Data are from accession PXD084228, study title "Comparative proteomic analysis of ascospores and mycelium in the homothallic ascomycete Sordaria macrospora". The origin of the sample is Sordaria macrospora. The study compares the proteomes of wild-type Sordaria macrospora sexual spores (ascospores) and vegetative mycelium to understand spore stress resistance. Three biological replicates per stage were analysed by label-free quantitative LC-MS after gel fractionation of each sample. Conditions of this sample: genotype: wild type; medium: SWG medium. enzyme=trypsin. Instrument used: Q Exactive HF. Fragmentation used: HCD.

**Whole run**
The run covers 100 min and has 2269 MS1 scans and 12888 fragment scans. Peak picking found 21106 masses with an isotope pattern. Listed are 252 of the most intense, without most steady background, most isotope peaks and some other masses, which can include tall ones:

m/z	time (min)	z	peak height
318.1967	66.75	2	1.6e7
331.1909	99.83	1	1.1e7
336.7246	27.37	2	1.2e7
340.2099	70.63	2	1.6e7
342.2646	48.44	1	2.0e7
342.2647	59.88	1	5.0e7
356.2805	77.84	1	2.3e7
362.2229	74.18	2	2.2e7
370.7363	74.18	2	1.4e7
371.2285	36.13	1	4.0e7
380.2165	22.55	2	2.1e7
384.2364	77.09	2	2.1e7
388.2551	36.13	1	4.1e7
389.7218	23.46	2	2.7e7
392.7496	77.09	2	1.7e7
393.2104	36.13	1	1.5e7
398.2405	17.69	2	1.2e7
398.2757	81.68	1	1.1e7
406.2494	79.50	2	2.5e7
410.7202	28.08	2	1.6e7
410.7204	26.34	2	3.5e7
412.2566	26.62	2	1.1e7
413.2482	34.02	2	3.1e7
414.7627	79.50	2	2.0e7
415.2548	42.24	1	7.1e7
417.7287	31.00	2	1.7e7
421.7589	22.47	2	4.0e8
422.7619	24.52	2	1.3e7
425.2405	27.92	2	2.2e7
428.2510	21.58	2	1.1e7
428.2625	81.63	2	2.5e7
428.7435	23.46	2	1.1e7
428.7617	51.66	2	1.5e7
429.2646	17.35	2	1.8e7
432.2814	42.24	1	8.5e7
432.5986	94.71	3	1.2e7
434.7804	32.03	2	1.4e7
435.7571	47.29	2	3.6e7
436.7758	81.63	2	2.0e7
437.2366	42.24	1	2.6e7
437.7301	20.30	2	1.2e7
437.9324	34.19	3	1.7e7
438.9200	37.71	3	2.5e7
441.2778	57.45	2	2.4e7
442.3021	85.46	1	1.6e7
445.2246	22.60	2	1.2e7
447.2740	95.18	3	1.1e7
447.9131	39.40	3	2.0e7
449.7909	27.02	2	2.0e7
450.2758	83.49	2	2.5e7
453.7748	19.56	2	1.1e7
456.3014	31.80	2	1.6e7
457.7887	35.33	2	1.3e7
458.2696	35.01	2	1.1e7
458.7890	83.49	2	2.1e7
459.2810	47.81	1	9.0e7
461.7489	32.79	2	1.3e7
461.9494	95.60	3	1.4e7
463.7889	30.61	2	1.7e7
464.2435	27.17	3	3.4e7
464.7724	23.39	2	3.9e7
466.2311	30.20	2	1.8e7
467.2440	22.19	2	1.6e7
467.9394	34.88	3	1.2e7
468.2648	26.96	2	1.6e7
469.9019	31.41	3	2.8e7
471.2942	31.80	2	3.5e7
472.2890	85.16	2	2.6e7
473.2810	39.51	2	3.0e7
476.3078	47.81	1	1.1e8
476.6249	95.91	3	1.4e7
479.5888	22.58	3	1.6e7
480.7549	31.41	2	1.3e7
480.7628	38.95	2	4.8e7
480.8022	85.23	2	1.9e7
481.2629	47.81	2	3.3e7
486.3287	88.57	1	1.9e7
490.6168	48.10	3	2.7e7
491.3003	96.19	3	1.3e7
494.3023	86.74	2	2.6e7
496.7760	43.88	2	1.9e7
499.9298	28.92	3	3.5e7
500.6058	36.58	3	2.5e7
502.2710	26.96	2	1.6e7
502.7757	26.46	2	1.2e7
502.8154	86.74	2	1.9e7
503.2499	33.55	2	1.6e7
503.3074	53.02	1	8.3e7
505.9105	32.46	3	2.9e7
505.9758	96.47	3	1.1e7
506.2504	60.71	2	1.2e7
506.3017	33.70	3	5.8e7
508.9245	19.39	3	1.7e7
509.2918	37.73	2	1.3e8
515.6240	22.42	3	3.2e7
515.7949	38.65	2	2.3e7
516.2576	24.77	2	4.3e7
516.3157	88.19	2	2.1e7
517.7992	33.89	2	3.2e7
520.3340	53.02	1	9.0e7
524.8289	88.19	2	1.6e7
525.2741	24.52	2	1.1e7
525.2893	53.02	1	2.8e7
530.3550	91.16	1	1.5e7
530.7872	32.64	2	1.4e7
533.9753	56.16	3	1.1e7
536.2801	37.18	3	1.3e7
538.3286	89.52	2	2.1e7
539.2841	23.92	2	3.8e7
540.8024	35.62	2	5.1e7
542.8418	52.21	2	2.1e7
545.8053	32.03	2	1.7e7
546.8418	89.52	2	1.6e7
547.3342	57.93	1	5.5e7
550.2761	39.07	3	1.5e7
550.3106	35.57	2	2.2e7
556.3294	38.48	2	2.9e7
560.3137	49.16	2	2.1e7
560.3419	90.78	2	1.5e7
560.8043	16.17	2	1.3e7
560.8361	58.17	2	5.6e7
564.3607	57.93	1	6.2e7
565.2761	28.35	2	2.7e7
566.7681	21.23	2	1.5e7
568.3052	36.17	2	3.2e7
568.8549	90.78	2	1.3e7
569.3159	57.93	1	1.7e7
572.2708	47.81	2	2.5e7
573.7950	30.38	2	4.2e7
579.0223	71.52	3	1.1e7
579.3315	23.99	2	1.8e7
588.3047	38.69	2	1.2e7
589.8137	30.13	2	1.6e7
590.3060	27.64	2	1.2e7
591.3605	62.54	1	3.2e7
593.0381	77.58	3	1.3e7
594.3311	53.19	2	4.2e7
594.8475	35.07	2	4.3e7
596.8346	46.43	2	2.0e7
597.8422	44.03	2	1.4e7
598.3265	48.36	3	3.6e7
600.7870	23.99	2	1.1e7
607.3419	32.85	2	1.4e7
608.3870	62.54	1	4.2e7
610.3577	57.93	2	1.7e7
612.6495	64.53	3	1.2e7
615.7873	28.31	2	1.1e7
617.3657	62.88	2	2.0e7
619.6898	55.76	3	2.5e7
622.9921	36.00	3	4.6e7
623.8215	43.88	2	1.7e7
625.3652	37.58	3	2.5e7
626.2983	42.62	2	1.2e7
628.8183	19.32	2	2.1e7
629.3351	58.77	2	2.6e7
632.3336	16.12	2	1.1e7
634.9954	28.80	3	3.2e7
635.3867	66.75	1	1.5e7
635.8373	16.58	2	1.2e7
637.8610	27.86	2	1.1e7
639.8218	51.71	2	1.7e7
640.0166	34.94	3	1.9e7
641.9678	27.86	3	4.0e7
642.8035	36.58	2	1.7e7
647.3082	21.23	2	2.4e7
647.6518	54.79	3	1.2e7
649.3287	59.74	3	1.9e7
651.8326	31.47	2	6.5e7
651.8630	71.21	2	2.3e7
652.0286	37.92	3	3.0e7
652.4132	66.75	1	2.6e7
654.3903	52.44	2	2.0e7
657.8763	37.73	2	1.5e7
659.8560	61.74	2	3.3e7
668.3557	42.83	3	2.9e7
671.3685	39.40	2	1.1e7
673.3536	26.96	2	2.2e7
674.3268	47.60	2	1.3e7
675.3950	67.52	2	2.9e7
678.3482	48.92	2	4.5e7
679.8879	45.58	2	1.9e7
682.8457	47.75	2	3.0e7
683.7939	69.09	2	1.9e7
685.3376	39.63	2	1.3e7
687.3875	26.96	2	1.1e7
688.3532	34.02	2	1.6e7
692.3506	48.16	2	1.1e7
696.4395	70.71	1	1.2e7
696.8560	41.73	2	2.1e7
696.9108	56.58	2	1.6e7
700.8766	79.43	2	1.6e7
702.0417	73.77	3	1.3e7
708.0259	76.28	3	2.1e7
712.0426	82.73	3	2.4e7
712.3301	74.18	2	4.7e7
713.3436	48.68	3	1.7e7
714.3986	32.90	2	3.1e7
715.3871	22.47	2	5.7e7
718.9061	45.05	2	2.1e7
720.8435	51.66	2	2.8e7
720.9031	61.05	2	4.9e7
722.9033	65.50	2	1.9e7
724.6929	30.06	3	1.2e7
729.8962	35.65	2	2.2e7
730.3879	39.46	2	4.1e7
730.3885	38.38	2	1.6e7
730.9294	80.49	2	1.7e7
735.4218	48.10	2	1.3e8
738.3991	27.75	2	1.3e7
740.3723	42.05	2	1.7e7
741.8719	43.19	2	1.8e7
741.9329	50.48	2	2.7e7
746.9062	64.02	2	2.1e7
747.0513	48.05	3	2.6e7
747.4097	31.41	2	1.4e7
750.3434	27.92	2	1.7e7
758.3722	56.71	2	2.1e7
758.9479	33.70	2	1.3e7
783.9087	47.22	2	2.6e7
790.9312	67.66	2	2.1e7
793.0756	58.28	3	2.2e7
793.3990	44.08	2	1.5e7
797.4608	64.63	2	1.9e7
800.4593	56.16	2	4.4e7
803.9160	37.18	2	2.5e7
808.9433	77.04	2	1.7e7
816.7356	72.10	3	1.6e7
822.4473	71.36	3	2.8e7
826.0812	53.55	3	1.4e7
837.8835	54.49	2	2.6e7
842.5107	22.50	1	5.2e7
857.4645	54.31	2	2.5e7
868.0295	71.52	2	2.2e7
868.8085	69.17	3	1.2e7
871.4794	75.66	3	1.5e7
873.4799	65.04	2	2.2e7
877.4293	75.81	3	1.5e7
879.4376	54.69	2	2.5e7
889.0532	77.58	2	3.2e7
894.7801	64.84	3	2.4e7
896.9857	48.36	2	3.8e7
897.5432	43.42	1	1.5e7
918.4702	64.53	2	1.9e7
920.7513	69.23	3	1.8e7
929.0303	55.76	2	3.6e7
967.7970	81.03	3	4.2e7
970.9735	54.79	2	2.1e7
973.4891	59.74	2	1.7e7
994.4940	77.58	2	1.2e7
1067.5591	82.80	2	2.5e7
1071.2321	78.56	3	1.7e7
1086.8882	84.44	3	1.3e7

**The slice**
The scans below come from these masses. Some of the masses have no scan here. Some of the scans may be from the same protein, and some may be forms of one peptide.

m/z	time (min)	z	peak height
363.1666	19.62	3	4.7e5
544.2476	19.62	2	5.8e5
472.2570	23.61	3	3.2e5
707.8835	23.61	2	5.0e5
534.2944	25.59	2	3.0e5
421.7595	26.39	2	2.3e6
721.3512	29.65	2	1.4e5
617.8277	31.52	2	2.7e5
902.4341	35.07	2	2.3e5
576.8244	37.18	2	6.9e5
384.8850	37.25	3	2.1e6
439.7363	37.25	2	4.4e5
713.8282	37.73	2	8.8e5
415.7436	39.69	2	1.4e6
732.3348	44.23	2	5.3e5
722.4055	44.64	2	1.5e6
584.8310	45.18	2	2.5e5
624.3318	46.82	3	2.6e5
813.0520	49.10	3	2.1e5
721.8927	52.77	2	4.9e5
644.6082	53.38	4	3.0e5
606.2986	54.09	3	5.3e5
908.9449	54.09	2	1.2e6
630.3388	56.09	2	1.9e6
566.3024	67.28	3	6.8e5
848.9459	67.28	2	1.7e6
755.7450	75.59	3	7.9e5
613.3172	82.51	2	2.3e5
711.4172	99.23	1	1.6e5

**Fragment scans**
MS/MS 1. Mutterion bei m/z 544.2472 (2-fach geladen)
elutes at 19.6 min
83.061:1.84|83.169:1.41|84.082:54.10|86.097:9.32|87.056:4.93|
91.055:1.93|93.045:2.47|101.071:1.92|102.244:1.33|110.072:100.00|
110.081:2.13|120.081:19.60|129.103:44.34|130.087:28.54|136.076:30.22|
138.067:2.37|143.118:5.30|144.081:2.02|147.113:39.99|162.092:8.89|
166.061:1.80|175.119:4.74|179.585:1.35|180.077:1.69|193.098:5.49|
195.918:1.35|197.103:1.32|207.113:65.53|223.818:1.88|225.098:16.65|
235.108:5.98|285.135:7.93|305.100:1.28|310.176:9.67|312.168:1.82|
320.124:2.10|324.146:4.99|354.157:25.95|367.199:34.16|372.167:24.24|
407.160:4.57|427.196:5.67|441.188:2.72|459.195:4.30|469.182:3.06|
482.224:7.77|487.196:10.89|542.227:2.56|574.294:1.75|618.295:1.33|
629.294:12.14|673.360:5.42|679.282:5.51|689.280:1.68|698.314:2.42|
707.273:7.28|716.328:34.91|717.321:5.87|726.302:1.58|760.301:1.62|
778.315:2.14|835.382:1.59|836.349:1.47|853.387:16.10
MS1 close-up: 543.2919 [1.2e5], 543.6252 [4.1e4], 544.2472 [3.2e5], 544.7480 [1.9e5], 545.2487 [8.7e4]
Peptide: SFHSFDGYK (99%)
From: Cyclase (SMACR_03917, A0A8S9A343)
Peak labels: 110.072 (immonium H); 207.113 (a2); 84.082 (immonium K-17); 129.103 (y1-18); 147.113 (y1); 716.328 (y6); 367.199 (y3); 136.076 (immonium Y); 130.087 (y1-17); 354.157 (b3-18); 372.167 (b3); 120.081 (immonium F); 225.098 (int HS); 853.387 (y7); 629.294 (y5); 487.196 (int HSFD); 310.176 (y2); 285.135 (int FH); 482.224 (y4); 235.108 (b2); 427.196 (y7(2+)); 407.160 (int SFDG); 459.195 (b4); 441.188 (b4-18); 698.314 (y6-18); 778.315 (b7); 320.124 (int FDG); 760.301 (b7-18); 835.382 (y7-18); 197.103 (int HS-28)

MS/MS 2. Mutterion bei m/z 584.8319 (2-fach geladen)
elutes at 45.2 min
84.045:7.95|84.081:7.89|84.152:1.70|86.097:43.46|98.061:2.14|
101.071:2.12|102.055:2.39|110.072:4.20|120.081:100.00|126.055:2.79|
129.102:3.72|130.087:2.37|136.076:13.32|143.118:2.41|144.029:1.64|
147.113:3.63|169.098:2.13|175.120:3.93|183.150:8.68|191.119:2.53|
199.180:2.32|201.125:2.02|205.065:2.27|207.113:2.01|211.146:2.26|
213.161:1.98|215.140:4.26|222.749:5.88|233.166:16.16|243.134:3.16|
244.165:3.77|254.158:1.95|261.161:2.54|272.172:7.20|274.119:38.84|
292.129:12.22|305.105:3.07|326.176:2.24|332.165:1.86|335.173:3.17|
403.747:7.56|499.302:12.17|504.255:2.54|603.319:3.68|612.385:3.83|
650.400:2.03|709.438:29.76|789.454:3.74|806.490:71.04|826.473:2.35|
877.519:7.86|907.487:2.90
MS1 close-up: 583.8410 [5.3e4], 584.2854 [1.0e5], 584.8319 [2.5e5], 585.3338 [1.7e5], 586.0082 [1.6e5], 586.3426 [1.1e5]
Peptide: GSFAPPLGGLPR (99%)
From: Proteasome inhibitor PI31 subunit (SMACR_12851, A0A8S8ZTG3)
Peak labels: 120.081 (immonium F); 806.490 (y8); 86.097 (immonium L/I); 274.119 (b3-18); 709.438 (y7); 292.129 (b3); 499.302 (y5); 183.150 (int PL-28); 877.519 (y9); 403.747 (y8(2+)); 272.172 (y2); 175.120 (y1); 612.385 (y6); 789.454 (y8-17); 211.146 (int PL); 169.098 (int AP)

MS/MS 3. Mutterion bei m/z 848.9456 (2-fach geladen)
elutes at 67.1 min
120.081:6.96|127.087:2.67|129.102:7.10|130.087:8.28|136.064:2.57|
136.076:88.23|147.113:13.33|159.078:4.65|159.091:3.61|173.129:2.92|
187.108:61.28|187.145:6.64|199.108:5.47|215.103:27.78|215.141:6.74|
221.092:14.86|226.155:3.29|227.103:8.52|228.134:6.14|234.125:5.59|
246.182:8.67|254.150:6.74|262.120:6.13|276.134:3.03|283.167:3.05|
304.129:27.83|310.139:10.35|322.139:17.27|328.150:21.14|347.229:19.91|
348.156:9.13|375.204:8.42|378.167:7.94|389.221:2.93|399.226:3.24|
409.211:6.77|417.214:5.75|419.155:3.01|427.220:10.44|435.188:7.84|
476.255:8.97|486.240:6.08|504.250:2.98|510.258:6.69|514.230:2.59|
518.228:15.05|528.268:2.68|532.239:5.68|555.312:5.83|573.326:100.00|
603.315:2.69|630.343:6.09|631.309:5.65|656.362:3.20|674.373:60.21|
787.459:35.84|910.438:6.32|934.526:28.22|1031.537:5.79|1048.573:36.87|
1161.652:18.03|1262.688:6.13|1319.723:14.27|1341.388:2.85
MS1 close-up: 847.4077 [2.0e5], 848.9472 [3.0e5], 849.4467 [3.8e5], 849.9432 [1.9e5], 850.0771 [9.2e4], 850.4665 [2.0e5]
Peptide: DVYGTLNFITPETVK (99%)
From: Cyclase (SMACR_03917, A0A8S9A343)
Peak labels: 573.326 (y5); 136.076 (immonium Y); 187.108 (a2); 674.373 (y6); 1048.573 (y9); 787.459 (y7); 934.526 (y8); 304.129 (int YGT-18); 215.103 (b2); 328.150 (int TPE); 347.229 (y3); 1161.652 (y10); 322.139 (int YGT); 518.228 (b5-18); 221.092 (int YG); 1319.723 (y12); 147.113 (y1); 427.220 (int PETV); 310.139 (int TPE-18); 246.182 (y2); 227.103 (int PE); 375.204 (int LNF); 130.087 (y1-17); 378.167 (b3); 435.188 (b4); 129.102 (y1-18); 120.081 (immonium F); 215.141 (int TL); 187.145 (int TL-28); 910.438 (b8); 228.134 (int LN); 262.120 (int NF); 555.312 (y5-18); 1031.537 (y9-17); 631.309 (b6-18); 234.125 (int NF-28); 199.108 (int TP); 159.078 (int GT); 656.362 (y6-18)

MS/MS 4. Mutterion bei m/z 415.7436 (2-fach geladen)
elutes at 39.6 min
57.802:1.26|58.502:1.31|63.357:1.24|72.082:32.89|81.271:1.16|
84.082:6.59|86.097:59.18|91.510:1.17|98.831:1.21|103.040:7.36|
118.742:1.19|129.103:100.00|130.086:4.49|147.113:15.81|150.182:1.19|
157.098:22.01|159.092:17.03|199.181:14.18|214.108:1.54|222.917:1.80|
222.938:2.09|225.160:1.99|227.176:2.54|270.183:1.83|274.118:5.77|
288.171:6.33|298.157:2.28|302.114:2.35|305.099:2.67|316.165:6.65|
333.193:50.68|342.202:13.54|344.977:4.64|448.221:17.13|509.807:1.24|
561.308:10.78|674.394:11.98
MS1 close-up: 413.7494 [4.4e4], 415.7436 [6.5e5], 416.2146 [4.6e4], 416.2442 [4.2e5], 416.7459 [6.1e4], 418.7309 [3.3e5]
Peptide: GVLIDWK (99%)
From: Cyclase (SMACR_03917, A0A8S9A343)
Peak labels: 129.103 (a2); 86.097 (immonium L/I); 333.193 (y2); 72.082 (immonium V); 157.098 (b2); 448.221 (y3); 159.092 (immonium W); 147.113 (y1); 199.181 (int LI-28); 342.202 (int LID); 674.394 (y5); 561.308 (y4); 316.165 (y2-17); 84.082 (immonium K-17); 274.118 (int DW-28); 130.086 (y1-17); 227.176 (int LI); 302.114 (int DW); 270.183 (b3)

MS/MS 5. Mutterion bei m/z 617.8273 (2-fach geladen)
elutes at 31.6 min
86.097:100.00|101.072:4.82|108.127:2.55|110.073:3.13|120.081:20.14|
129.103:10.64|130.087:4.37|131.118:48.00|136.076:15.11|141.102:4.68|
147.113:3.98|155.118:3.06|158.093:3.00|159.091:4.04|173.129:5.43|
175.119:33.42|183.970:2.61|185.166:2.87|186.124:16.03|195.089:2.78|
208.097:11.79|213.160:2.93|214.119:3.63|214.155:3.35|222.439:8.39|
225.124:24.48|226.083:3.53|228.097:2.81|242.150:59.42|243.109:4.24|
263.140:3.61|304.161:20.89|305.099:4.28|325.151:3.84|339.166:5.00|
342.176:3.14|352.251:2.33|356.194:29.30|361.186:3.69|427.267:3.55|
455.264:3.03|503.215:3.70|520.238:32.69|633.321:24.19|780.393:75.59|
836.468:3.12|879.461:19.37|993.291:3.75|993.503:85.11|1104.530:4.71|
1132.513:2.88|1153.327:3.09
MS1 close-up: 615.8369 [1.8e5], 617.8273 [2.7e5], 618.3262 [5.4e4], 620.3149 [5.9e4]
Peptide: LQNVFISEER (99%)
From: Proteasome inhibitor PI31 subunit (SMACR_12851, A0A8S8ZTG3)
Peak labels: 86.097 (immonium L/I); 993.503 (y8); 780.393 (y6); 242.150 (b2); 175.119 (y1); 520.238 (y4); 356.194 (b3); 225.124 (b2-17); 633.321 (y5); 304.161 (y2); 120.081 (immonium F); 879.461 (y7); 186.124 (int NV-28); 339.166 (b3-17); 101.072 (immonium Q); 1104.530 (y9-17); 243.109 (int QN); 503.215 (y4-17); 361.186 (int NVF); 214.119 (int NV); 427.267 (a4); 214.155 (a2); 342.176 (int QNV); 455.264 (b4); 158.093 (y1-17)

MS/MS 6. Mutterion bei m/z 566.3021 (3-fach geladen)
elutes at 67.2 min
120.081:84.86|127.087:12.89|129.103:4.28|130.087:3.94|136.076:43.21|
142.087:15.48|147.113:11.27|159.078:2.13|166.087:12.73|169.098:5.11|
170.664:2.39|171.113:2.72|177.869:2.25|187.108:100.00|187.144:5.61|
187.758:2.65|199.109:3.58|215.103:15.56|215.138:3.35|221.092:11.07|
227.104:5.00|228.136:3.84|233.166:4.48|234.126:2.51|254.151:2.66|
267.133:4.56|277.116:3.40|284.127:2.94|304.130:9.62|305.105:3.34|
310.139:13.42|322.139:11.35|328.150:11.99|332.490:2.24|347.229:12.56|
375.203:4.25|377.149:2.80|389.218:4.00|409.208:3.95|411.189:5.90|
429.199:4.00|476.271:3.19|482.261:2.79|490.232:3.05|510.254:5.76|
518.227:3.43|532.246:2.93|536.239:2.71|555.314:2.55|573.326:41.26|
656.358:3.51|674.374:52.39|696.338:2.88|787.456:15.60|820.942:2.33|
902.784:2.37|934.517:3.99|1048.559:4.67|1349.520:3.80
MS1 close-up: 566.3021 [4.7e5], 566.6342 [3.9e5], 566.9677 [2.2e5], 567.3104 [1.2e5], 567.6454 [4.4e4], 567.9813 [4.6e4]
Same neutral mass as scan 3, in a different charge state and at about the same time. Shared peaks include scan 3's b2, y1, y3, y5, y6, y7, y8 and y9.
Peptide: DVYGTLNFITPETVK (99%)
From: Cyclase (SMACR_03917, A0A8S9A343)
Peak labels: 187.108 (a2); 120.081 (immonium F); 674.374 (y6); 136.076 (immonium Y); 573.326 (y5); 787.456 (y7); 215.103 (b2); 310.139 (int TPE-18); 347.229 (y3); 328.150 (int TPE); 322.139 (int YGT); 147.113 (y1); 221.092 (int YG); 304.130 (int YGT-18); 187.144 (int TL-28); 227.104 (int PE); 1048.559 (y9); 129.103 (y1-18); 375.203 (int LNF); 429.199 (int TPET); 934.517 (y8); 130.087 (y1-17); 228.136 (int LN); 199.109 (int TP); 656.358 (y6-18); 518.227 (b5-18); 215.138 (int TL); 476.271 (y4); 171.113 (int TP-28); 536.239 (b5); 555.314 (y5-18); 159.078 (int GT)

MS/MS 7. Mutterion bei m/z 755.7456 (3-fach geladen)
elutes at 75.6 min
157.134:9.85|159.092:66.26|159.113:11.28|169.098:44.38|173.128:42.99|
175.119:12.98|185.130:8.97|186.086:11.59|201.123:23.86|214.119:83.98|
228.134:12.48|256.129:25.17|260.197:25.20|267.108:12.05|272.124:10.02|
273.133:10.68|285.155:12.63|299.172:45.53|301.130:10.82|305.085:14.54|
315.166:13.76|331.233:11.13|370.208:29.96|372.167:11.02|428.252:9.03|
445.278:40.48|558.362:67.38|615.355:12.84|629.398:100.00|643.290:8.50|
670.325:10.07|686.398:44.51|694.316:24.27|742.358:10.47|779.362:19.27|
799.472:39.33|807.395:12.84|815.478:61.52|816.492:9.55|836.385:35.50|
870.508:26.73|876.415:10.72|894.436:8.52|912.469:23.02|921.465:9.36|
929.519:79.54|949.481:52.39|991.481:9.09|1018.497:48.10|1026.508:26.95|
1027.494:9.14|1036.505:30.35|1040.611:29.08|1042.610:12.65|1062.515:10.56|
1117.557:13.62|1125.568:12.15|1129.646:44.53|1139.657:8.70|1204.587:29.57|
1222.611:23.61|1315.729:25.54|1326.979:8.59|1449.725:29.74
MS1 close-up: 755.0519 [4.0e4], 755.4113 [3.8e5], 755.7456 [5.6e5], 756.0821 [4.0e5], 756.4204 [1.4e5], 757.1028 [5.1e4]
Peptide: AAAAEVEHGISVSLNWALNAIK via the M+1 peak (99%)
From: Cyclase (SMACR_03917, A0A8S9A343)
Peak labels: 629.398 (y6); 214.119 (b3); 929.519 (y8); 558.362 (y5); 159.092 (immonium W); 815.478 (y7); 949.481 (b10); 1018.497 (b11-18); 299.172 (int ALN); 1129.646 (y10); 173.128 (int IS-28); 445.278 (y4); 836.385 (b9); 1036.505 (b11); 370.208 (int ALNA); 1449.725 (b15); 1204.587 (b13-18); 1315.729 (y12); 260.197 (y2); 201.123 (int IS); 1222.611 (b13); 779.362 (b8); 315.166 (int SLN); 1117.557 (b12-18); 1042.610 (y9); 285.155 (b4); 228.134 (int LN); 267.108 (int EH); 186.086 (int NA); 331.233 (y3); 372.167 (int NWA); 301.130 (int NW); 273.133 (int NW-28); 272.124 (int AAE); 157.134 (int AL-28); 428.252 (y4-17); 185.130 (int AL)

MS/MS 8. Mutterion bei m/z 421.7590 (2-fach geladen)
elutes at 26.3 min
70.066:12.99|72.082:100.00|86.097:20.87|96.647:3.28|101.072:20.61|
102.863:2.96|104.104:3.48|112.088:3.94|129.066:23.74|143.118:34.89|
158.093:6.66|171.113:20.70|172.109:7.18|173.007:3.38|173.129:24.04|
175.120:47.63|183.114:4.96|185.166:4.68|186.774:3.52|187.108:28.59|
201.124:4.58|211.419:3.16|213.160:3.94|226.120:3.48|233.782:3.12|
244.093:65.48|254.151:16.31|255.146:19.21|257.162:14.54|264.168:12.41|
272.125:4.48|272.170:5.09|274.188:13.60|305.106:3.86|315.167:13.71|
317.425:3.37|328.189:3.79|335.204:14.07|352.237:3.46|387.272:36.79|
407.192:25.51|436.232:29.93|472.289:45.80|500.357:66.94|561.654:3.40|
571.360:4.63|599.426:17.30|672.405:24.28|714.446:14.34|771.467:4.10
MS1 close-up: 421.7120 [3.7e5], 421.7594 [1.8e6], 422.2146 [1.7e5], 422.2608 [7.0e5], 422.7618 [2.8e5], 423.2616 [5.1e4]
Peptide: AGDVLLVR (99%)
From: Cyclase (SMACR_03917, A0A8S9A343)
Peak labels: 72.082 (immonium V); 500.357 (y4); 244.093 (b3); 175.120 (y1); 387.272 (y3); 129.066 (b2); 86.097 (immonium L/I); 101.072 (a2); 599.426 (y5); 257.162 (y2-17); 714.446 (y6); 274.188 (y2); 158.093 (y1-17); 185.166 (int VL-28); 272.125 (int GDV); 771.467 (y7); 213.160 (int VL); 112.088 (immonium R-17); 328.189 (int DVL)

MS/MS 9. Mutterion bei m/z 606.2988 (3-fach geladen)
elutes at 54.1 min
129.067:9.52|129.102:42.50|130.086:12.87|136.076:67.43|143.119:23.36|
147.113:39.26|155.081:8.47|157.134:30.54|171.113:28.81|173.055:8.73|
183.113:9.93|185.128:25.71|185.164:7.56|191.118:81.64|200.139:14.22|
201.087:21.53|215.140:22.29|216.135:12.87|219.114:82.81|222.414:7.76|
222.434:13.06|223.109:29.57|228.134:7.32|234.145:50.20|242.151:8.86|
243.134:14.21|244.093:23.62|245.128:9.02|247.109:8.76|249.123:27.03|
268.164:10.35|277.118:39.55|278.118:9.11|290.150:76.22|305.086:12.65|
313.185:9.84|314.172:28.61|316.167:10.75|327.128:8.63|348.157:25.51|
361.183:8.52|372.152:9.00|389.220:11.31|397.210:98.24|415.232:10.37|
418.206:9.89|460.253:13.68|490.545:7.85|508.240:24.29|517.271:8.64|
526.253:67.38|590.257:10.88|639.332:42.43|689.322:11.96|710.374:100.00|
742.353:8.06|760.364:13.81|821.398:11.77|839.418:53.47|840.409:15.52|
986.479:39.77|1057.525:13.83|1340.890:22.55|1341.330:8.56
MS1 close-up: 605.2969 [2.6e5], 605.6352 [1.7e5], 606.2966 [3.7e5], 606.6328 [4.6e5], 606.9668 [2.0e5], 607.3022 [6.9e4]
Peptide: FAAVAGDGAAFEAIEYSK (99%)
From: Cyclase (SMACR_03917, A0A8S9A343)
Peak labels: 710.374 (y6); 397.210 (y3); 219.114 (b2); 191.118 (a2); 290.150 (b3); 136.076 (immonium Y); 526.253 (y4); 839.418 (y7); 234.145 (y2); 129.102 (y1-18); 639.332 (y5); 986.479 (y8); 277.118 (int FE); 147.113 (y1); 157.134 (int AI-28); 171.113 (int AV); 314.172 (int EAI); 249.123 (int FE-28); 185.128 (int AI); 348.157 (int AFE); 508.240 (y4-18); 244.093 (int AGD); 143.119 (int AV-28); 215.140 (int IE-28); 201.087 (int EA); 243.134 (int IE); 1057.525 (y9); 760.364 (b9); 460.253 (b5); 130.086 (y1-17); 216.135 (y2-18); 689.322 (b8); 821.398 (y7-18); 389.220 (b4); 313.185 (int AAVA); 129.067 (int AG); 242.151 (int AAV); 173.055 (int GD); 517.271 (b6); 742.353 (b9-18); 228.134 (int VAG)

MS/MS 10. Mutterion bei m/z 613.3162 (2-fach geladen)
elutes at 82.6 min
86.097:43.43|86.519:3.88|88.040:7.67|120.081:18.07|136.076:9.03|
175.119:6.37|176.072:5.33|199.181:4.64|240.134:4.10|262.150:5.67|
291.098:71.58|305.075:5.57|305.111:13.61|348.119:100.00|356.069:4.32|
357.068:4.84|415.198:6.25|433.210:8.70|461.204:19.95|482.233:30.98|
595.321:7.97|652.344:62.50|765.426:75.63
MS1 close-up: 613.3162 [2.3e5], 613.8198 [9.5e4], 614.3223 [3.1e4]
Peptide: [Formyl]-FDGILGLGYSR (90%)
From: Peptidase A1 domain-containing protein (SMACR_03712, A0A8S8ZYK3)
Peak labels: 348.119 (b3); 765.426 (y7); 291.098 (b2); 652.344 (y6); 86.097 (immonium L/I); 482.233 (y4); 461.204 (b4); 120.081 (immonium F); 136.076 (immonium Y); 433.210 (a4); 595.321 (y5); 88.040 (immonium D); 175.119 (y1); 262.150 (y2); 176.072 (b1)

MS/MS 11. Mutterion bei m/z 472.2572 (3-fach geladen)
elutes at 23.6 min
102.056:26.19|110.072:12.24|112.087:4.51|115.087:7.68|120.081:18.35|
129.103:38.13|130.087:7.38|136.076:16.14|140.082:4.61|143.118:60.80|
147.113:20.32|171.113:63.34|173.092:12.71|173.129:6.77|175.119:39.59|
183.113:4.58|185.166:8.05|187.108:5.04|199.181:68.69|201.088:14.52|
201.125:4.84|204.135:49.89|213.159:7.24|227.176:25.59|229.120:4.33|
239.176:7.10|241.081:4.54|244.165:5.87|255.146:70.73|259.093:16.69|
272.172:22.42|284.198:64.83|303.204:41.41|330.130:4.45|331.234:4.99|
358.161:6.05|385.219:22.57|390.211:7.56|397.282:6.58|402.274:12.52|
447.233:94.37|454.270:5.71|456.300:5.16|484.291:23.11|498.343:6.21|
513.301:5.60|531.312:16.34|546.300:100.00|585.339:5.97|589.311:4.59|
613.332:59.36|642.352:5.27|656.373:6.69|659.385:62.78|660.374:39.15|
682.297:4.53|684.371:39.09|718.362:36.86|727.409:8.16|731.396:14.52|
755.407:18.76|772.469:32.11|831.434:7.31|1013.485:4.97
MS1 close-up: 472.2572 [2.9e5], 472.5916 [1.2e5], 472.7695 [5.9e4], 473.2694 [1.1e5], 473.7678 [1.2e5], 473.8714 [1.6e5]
Peptide: IRDVEAAEEVVGK (99%)
From: Ubiquitin-like domain-containing protein (SMACR_02336, A0A8S8ZYD1)
Peak labels: 613.332 (b5); 204.135 (y2); 303.204 (y3); 684.371 (b6); 129.103 (y1-18); 102.056 (immonium E); 484.291 (b4); 385.219 (b3); 147.113 (y1); 755.407 (b7); 531.312 (y5); 731.396 (y7); 402.274 (y4); 727.409 (a7); 130.087 (y1-17); 656.373 (a6); 358.161 (int EEV); 585.339 (a5); 513.301 (y5-18); 642.352 (y6-18); 187.108 (y2-17); 1013.485 (b9); 112.087 (immonium R-17); 330.130 (int AEE)
Likely co-fragmented peptide: AVILVGGASR (2+), giving 171.113 (b2); 175.119 (y1); 284.198 (b3); 390.211 (y4); 397.282 (b4); 447.233 (y5); 546.300 (y6); 659.385 (y7); 772.469 (y8)

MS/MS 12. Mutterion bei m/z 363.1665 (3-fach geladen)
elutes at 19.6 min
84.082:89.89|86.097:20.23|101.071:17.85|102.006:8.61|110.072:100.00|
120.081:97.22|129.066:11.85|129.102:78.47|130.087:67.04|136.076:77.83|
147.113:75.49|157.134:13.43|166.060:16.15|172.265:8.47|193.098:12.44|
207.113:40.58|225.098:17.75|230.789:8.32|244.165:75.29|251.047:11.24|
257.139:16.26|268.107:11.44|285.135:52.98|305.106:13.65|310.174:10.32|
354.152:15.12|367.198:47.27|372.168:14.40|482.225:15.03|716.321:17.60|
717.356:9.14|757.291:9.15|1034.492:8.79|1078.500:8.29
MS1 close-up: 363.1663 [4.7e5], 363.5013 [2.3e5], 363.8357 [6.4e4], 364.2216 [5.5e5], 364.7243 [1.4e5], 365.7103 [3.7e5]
The same neutral mass as scan 1, at another charge and at about the same time. Recurring here: that scan's b3, y1, y2, y3, y4 and y6.
Peptide: SFHSFDGYK (99%)
From: Cyclase (SMACR_03917, A0A8S9A343)
Peak labels: 110.072 (immonium H); 120.081 (immonium F); 84.082 (immonium K-17); 129.102 (y1-18); 136.076 (immonium Y); 147.113 (y1); 130.087 (y1-17); 285.135 (y7(3+)); 367.198 (y3); 207.113 (a2); 225.098 (int HS); 716.321 (y6); 354.152 (b3-18); 482.225 (y4); 372.168 (b3); 310.174 (y2)

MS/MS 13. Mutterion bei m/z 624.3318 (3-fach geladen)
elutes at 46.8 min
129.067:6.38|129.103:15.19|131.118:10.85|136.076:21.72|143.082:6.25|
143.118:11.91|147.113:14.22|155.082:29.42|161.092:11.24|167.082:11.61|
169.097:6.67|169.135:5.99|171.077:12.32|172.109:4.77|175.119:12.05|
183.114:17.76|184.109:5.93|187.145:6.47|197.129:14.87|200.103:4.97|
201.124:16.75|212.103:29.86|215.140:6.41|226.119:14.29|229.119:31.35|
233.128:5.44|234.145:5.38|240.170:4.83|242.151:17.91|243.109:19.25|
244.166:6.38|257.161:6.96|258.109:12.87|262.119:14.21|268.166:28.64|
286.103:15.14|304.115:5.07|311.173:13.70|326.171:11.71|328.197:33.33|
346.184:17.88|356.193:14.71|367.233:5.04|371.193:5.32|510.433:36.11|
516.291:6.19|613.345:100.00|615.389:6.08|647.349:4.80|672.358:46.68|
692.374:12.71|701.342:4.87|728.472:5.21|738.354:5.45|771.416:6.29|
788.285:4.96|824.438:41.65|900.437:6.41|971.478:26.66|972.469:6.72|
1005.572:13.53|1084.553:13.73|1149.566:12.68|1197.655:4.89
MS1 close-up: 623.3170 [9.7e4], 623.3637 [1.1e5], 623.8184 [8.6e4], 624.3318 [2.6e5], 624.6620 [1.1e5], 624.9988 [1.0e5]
Peptide: AGGGLPGLVGGPNPNPGLGGGR (90%)
From: Proteasome inhibitor PI31 subunit (SMACR_12851, A0A8S8ZTG3)
Peak labels: 613.345 (y7); 824.438 (y9); 328.197 (a5); 212.103 (int GGP); 268.166 (int GLP); 243.109 (b4); 346.184 (y4); 356.193 (b5); 311.173 (int VGGP); 175.119 (y1); 129.067 (b2); 516.291 (y6); 367.233 (int PGLV)

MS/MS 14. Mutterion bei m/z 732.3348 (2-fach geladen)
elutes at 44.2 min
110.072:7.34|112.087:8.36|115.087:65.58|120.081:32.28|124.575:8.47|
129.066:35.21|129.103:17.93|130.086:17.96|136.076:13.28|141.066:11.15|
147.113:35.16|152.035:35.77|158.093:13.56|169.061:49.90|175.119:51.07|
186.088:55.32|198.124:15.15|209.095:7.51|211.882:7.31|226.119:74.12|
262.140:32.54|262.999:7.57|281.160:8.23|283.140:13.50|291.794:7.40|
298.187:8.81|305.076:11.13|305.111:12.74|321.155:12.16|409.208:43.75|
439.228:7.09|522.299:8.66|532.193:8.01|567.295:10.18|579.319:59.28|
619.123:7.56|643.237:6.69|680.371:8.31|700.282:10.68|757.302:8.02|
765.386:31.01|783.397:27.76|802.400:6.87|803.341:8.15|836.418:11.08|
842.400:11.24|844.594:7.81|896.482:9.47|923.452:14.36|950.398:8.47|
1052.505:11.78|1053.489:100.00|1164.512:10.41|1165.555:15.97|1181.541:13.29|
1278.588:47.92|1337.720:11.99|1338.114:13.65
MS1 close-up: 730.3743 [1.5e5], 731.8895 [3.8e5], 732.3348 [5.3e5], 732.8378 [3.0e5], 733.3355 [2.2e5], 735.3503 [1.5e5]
Peptide: GQPQGC[Carbamidomethyl]AWGLFDK (90%)
From: Cyclase (SMACR_03917, A0A8S9A343)
Peak labels: 1053.489 (y9); 226.119 (int QP); 579.319 (y5); 186.088 (b2); 169.061 (b2-17); 1278.588 (y11); 409.208 (y3); 147.113 (y1); 262.140 (y2); 120.081 (immonium F); 765.386 (y6); 130.086 (y1-17); 129.103 (y1-18); 198.124 (int QP-28); 158.093 (a2); 283.140 (b3); 1181.541 (y10); 836.418 (y7); 1164.512 (y10-17); 522.299 (y4)

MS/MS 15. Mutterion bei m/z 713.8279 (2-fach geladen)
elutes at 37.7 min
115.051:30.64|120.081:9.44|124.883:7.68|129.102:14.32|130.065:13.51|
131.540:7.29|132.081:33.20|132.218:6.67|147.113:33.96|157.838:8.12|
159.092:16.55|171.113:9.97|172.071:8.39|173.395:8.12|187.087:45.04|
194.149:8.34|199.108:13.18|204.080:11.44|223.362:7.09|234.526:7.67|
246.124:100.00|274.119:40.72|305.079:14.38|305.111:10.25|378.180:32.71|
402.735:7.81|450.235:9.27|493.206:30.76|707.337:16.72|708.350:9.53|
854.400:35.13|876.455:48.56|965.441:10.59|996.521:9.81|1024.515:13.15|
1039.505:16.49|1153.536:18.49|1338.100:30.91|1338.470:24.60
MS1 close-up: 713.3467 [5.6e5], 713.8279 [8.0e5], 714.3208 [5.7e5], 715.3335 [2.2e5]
Peptide: SWNGQFTIDC[Carbamidomethyl]AK (99%)
From: Peptidase A1 domain-containing protein (SMACR_03712, A0A8S8ZYK3)
Peak labels: 246.124 (a2); 274.119 (b2); 854.400 (y7); 147.113 (y1); 378.180 (y3); 493.206 (y4); 1153.536 (y10); 707.337 (y6); 159.092 (immonium W); 1039.505 (y9); 129.102 (y1-18); 965.441 (y8-17); 120.081 (immonium F); 172.071 (int NG)

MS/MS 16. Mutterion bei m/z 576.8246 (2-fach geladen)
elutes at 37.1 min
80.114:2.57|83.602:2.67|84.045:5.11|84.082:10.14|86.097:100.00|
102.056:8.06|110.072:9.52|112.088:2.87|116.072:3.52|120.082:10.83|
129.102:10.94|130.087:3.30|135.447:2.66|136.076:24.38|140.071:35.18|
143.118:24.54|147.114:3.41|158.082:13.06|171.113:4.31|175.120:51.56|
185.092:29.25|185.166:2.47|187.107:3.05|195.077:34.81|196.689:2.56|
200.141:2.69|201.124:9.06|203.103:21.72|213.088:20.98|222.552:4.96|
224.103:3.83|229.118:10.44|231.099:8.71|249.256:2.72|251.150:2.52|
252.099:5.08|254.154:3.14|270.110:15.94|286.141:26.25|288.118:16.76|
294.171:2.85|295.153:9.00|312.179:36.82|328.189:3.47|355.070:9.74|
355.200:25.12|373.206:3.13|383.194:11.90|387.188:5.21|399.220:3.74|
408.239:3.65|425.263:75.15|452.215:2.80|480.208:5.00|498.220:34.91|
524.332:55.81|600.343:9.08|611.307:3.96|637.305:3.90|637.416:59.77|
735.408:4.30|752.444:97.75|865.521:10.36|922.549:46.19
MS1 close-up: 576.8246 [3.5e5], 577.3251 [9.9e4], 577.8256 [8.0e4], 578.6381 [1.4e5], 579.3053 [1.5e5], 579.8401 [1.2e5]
Peptide: ETGLDLVLHR (99%)
From: Cyclase (SMACR_03917, A0A8S9A343)
Peak labels: 86.097 (immonium L/I); 752.444 (y6); 425.263 (y3); 637.416 (y5); 524.332 (y4); 175.120 (y1); 922.549 (y8); 312.179 (y2); 498.220 (b5-18); 286.141 (int GLD); 143.118 (int GL-28); 203.103 (a2); 213.088 (b2-18); 288.118 (b3); 270.110 (b3-18); 383.194 (b4-18); 229.118 (int LD); 865.521 (y7); 110.072 (immonium H); 201.124 (int LD-28); 295.153 (y2-17); 231.099 (b2); 102.056 (a1); 387.188 (int TGLD); 84.045 (immonium E-18); 171.113 (int GL); 611.307 (b6-18); 408.239 (y3-17); 328.189 (int DLV); 112.088 (immonium R-17); 294.171 (y2-18); 251.150 (int LH)

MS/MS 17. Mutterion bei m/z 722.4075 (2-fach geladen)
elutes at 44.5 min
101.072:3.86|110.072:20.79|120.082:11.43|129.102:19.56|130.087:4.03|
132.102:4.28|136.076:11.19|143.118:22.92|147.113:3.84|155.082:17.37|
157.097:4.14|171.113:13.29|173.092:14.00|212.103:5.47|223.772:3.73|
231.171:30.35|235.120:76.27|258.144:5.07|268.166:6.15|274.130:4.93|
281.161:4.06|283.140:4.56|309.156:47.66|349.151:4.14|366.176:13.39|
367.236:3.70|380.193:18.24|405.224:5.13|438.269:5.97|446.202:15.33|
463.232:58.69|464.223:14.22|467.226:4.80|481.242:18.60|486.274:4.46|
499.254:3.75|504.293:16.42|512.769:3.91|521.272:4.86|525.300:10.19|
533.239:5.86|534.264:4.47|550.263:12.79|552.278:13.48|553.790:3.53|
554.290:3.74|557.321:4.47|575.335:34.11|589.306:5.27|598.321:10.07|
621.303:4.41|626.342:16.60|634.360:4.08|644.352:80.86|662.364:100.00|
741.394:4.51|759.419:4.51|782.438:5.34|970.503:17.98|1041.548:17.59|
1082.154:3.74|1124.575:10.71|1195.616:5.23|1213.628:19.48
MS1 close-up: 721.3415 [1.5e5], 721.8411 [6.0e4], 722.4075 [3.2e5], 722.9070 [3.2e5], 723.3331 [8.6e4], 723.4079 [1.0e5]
Peptide: HPGLVASPPNATAVL (99%)
From: Cyclase (SMACR_03917, A0A8S9A343)
Peak labels: 662.364 (b7); 644.352 (b7-18); 235.120 (b2); 309.156 (int PPN); 575.335 (b6); 231.171 (y2); 143.118 (int GL-28); 110.072 (immonium H); 1213.628 (b13); 481.242 (int PPNAT); 380.193 (int PPNA); 970.503 (b10); 1041.548 (b11); 155.082 (int PG); 504.293 (b5); 173.092 (int AT); 552.278 (int PPNATA); 171.113 (int GL); 1124.575 (b12-18); 525.300 (int PGLVAS); 598.321 (b13-18(2+)); 268.166 (int PGL); 438.269 (int PGLVA); 212.103 (int PN); 782.438 (y8); 1195.616 (b13-18); 405.224 (b4); 258.144 (int VAS); 274.130 (b3-18); 521.272 (b11(2+)); 283.140 (int PNA); 759.419 (b8); 741.394 (b8-18); 557.321 (b6-18); 486.274 (b5-18); 132.102 (y1); 512.769 (b11-17(2+)); 554.290 (int PNATAV); 367.236 (int PGLV)

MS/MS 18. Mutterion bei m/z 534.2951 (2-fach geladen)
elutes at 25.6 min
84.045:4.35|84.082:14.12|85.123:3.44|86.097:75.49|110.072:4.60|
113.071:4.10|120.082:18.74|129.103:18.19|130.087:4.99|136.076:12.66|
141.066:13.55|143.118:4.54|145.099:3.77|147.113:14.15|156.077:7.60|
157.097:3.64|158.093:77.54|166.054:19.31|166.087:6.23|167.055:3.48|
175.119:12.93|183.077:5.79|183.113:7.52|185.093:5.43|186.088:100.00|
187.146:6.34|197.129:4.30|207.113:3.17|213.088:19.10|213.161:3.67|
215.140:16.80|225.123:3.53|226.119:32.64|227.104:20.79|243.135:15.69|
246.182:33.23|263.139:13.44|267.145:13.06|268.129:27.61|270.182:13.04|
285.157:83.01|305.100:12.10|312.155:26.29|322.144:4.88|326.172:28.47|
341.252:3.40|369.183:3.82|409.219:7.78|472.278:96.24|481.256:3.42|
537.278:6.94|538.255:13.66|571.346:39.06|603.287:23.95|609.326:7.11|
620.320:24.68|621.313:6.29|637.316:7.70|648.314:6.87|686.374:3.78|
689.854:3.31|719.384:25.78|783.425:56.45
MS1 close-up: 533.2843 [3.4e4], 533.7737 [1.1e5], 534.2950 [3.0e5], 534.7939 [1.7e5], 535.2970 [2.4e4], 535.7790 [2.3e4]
Peptide: NAVPDVPEVK (99%)
From: Ubiquitin-like domain-containing protein (SMACR_02336, A0A8S8ZYD1)
Peak labels: 186.088 (b2); 472.278 (y4); 285.157 (b3); 158.093 (a2); 783.425 (y7); 571.346 (y5); 246.182 (y2); 326.172 (int VPE); 268.129 (b3-17); 312.155 (int VPD); 227.104 (int PE); 213.088 (int PD); 129.103 (y1-18); 147.113 (y1); 84.082 (immonium K-17); 538.255 (int PDVPE); 267.145 (b3-18); 637.316 (int PDVPEV); 185.093 (int PD-28); 130.087 (y1-17); 84.045 (immonium E-18); 197.129 (int VP); 686.374 (y6)

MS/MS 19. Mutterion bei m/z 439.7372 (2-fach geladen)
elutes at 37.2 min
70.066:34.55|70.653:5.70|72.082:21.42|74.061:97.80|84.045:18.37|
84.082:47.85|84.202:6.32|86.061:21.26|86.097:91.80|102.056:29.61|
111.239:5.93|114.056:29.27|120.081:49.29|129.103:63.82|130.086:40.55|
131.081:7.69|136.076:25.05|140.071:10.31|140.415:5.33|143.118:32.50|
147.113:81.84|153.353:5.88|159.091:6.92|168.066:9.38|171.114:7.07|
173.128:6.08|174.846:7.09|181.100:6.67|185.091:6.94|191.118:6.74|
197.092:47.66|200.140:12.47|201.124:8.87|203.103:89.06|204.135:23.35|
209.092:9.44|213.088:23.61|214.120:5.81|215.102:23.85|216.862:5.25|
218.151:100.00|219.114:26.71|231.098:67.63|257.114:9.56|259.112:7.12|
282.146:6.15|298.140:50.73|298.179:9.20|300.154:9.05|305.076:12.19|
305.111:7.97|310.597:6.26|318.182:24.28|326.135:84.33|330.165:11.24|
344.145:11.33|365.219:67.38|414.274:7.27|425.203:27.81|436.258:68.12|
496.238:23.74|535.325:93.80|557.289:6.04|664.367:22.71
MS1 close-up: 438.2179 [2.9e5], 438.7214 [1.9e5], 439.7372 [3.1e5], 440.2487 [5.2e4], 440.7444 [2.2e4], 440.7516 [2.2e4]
Peptide: [Acetyl]-ATEVAFAK (99%)
From: Ubiquitin-like domain-containing protein (SMACR_02336, A0A8S8ZYD1)
Peak labels: 218.151 (y2); 74.061 (immonium T); 535.325 (y5); 203.103 (int TE-28); 326.135 (b3-18); 147.113 (y1); 436.258 (y4); 231.098 (int TE); 365.219 (y3); 129.103 (y1-18); 120.081 (immonium F); 84.082 (immonium K-17); 197.092 (b2-18); 130.086 (y1-17); 143.118 (int VA-28); 102.056 (immonium E); 114.056 (b1); 425.203 (b4-18); 219.114 (int AF); 318.182 (int VAF); 215.102 (b2); 496.238 (b5-18); 213.088 (int TE-18); 664.367 (y6); 72.082 (immonium V); 86.061 (a1); 84.045 (immonium E-18); 200.140 (y2-18); 344.145 (b3); 330.165 (int TEV); 300.154 (int EVA); 201.124 (y2-17); 171.114 (int VA); 191.118 (int AF-28); 282.146 (int EVA-18)

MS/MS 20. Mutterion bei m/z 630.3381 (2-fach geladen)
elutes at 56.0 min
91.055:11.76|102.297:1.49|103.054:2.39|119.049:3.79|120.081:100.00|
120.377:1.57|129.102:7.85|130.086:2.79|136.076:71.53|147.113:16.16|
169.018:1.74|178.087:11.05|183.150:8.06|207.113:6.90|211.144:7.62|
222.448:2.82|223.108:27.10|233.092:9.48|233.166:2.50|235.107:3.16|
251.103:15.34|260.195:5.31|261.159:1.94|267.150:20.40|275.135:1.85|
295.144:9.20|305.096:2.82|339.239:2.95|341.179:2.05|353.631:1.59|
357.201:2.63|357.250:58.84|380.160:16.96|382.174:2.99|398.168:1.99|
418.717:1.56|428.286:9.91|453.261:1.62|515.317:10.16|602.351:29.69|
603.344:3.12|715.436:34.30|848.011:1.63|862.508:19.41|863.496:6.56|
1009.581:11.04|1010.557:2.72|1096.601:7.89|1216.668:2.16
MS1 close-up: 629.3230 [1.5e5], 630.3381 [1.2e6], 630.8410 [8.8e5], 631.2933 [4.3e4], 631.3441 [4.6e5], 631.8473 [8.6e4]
Peptide: YSFFLSSAPLK (99%)
From: Cyclase (SMACR_03917, A0A8S9A343)
Peak labels: 120.081 (immonium F); 136.076 (immonium Y); 357.250 (y3); 715.436 (y7); 602.351 (y6); 223.108 (a2); 267.150 (int FF-28); 862.508 (y8); 380.160 (b3-18); 147.113 (y1); 251.103 (b2); 1009.581 (y9); 515.317 (y5); 428.286 (y4); 233.092 (b2-18); 295.144 (int FF); 183.150 (int PL-28); 1096.601 (y10); 129.102 (y1-18); 211.144 (int PL); 207.113 (int SF-28); 260.195 (y2); 235.107 (int SF); 382.174 (int SFF); 339.239 (y3-18); 130.086 (y1-17); 233.166 (int FL-28); 398.168 (b3); 261.159 (int FL)

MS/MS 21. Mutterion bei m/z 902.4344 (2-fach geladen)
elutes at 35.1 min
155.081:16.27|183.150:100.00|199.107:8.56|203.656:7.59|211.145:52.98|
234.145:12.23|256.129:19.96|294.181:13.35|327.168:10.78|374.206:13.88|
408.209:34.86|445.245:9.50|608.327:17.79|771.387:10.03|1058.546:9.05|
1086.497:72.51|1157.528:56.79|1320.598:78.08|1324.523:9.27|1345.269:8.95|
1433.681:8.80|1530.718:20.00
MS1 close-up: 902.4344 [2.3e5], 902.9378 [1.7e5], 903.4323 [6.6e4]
Peptide: ATTPIYAGEEYSISSSK (99%)
From: Mesaconyl-C4 CoA hydratase (SMACR_00285, A0A8S9A5T9)
Peak labels: 183.150 (int PI-28); 1320.598 (y12); 1086.497 (y10); 1157.528 (y11); 211.145 (int PI); 408.209 (y4); 256.129 (b3-18); 608.327 (y6); 155.081 (b2-18); 374.206 (int PIY); 234.145 (y2); 771.387 (y7); 445.245 (int PIYA); 1433.681 (y13); 199.107 (int TP)

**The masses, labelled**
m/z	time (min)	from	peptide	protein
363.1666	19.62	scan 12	SFHSFDGYK	Cyclase (A0A8S9A343)
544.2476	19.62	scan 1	SFHSFDGYK	Cyclase (A0A8S9A343)
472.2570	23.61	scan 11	IRDVEAAEEVVGK	Ubiquitin-like domain-containing protein (A0A8S8ZYD1)
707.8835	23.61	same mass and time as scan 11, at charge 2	IRDVEAAEEVVGK	Ubiquitin-like domain-containing protein (A0A8S8ZYD1)
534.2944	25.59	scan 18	NAVPDVPEVK	Ubiquitin-like domain-containing protein (A0A8S8ZYD1)
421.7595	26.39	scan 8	AGDVLLVR	Cyclase (A0A8S9A343)
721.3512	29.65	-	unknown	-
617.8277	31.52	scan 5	LQNVFISEER	Proteasome inhibitor PI31 subunit (A0A8S8ZTG3)
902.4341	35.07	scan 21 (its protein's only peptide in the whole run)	ATTPIYAGEEYSISSSK	Mesaconyl-C4 CoA hydratase (A0A8S9A5T9) (rests on one peptide)
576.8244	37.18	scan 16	ETGLDLVLHR	Cyclase (A0A8S9A343)
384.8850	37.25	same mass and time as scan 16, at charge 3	ETGLDLVLHR	Cyclase (A0A8S9A343)
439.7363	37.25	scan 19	[Acetyl]-ATEVAFAK	Ubiquitin-like domain-containing protein (A0A8S8ZYD1)
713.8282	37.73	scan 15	SWNGQFTIDC[Carbamidomethyl]AK	Peptidase A1 domain-containing protein (A0A8S8ZYK3)
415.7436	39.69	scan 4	GVLIDWK	Cyclase (A0A8S9A343)
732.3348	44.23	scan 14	GQPQGC[Carbamidomethyl]AWGLFDK	Cyclase (A0A8S9A343)
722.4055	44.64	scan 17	HPGLVASPPNATAVL	Cyclase (A0A8S9A343)
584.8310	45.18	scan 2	GSFAPPLGGLPR	Proteasome inhibitor PI31 subunit (A0A8S8ZTG3)
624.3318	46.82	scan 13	AGGGLPGLVGGPNPNPGLGGGR	Proteasome inhibitor PI31 subunit (A0A8S8ZTG3)
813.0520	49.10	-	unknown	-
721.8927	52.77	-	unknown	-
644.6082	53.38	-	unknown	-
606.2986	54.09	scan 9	FAAVAGDGAAFEAIEYSK	Cyclase (A0A8S9A343)
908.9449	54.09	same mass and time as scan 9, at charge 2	FAAVAGDGAAFEAIEYSK	Cyclase (A0A8S9A343)
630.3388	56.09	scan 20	YSFFLSSAPLK	Cyclase (A0A8S9A343)
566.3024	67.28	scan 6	DVYGTLNFITPETVK	Cyclase (A0A8S9A343)
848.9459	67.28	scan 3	DVYGTLNFITPETVK	Cyclase (A0A8S9A343)
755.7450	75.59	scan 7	AAAAEVEHGISVSLNWALNAIK via the M+1 peak	Cyclase (A0A8S9A343)
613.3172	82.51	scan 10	[Formyl]-FDGILGLGYSR	Peptidase A1 domain-containing protein (A0A8S8ZYK3)
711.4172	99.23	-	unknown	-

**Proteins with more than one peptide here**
- Scans 1, 3, 4, 6, 7, 8, 9, 12, 14, 16, 17 and 20: 10 peptides of Cyclase (SMACR_03917, A0A8S9A343). These scans cover residues 18-30, 35-71, 169-175, 186-194, 213-220, 261-288 and 317-342 of its 342 residues.
- Scans 2, 5 and 13: 3 peptides of Proteasome inhibitor PI31 subunit (SMACR_12851, A0A8S8ZTG3). These scans cover residues 158-167, 271-292 and 313-324 of its 421 residues.
- Scans 10 and 15: 2 peptides of Peptidase A1 domain-containing protein (SMACR_03712, A0A8S8ZYK3). These scans cover residues 188-198 and 309-320 of its 396 residues.
- Scans 11, 18 and 19: 3 peptides of Ubiquitin-like domain-containing protein (SMACR_02336, A0A8S8ZYD1). These scans cover residues 2-9, 191-200 and 249-261 of its 270 residues.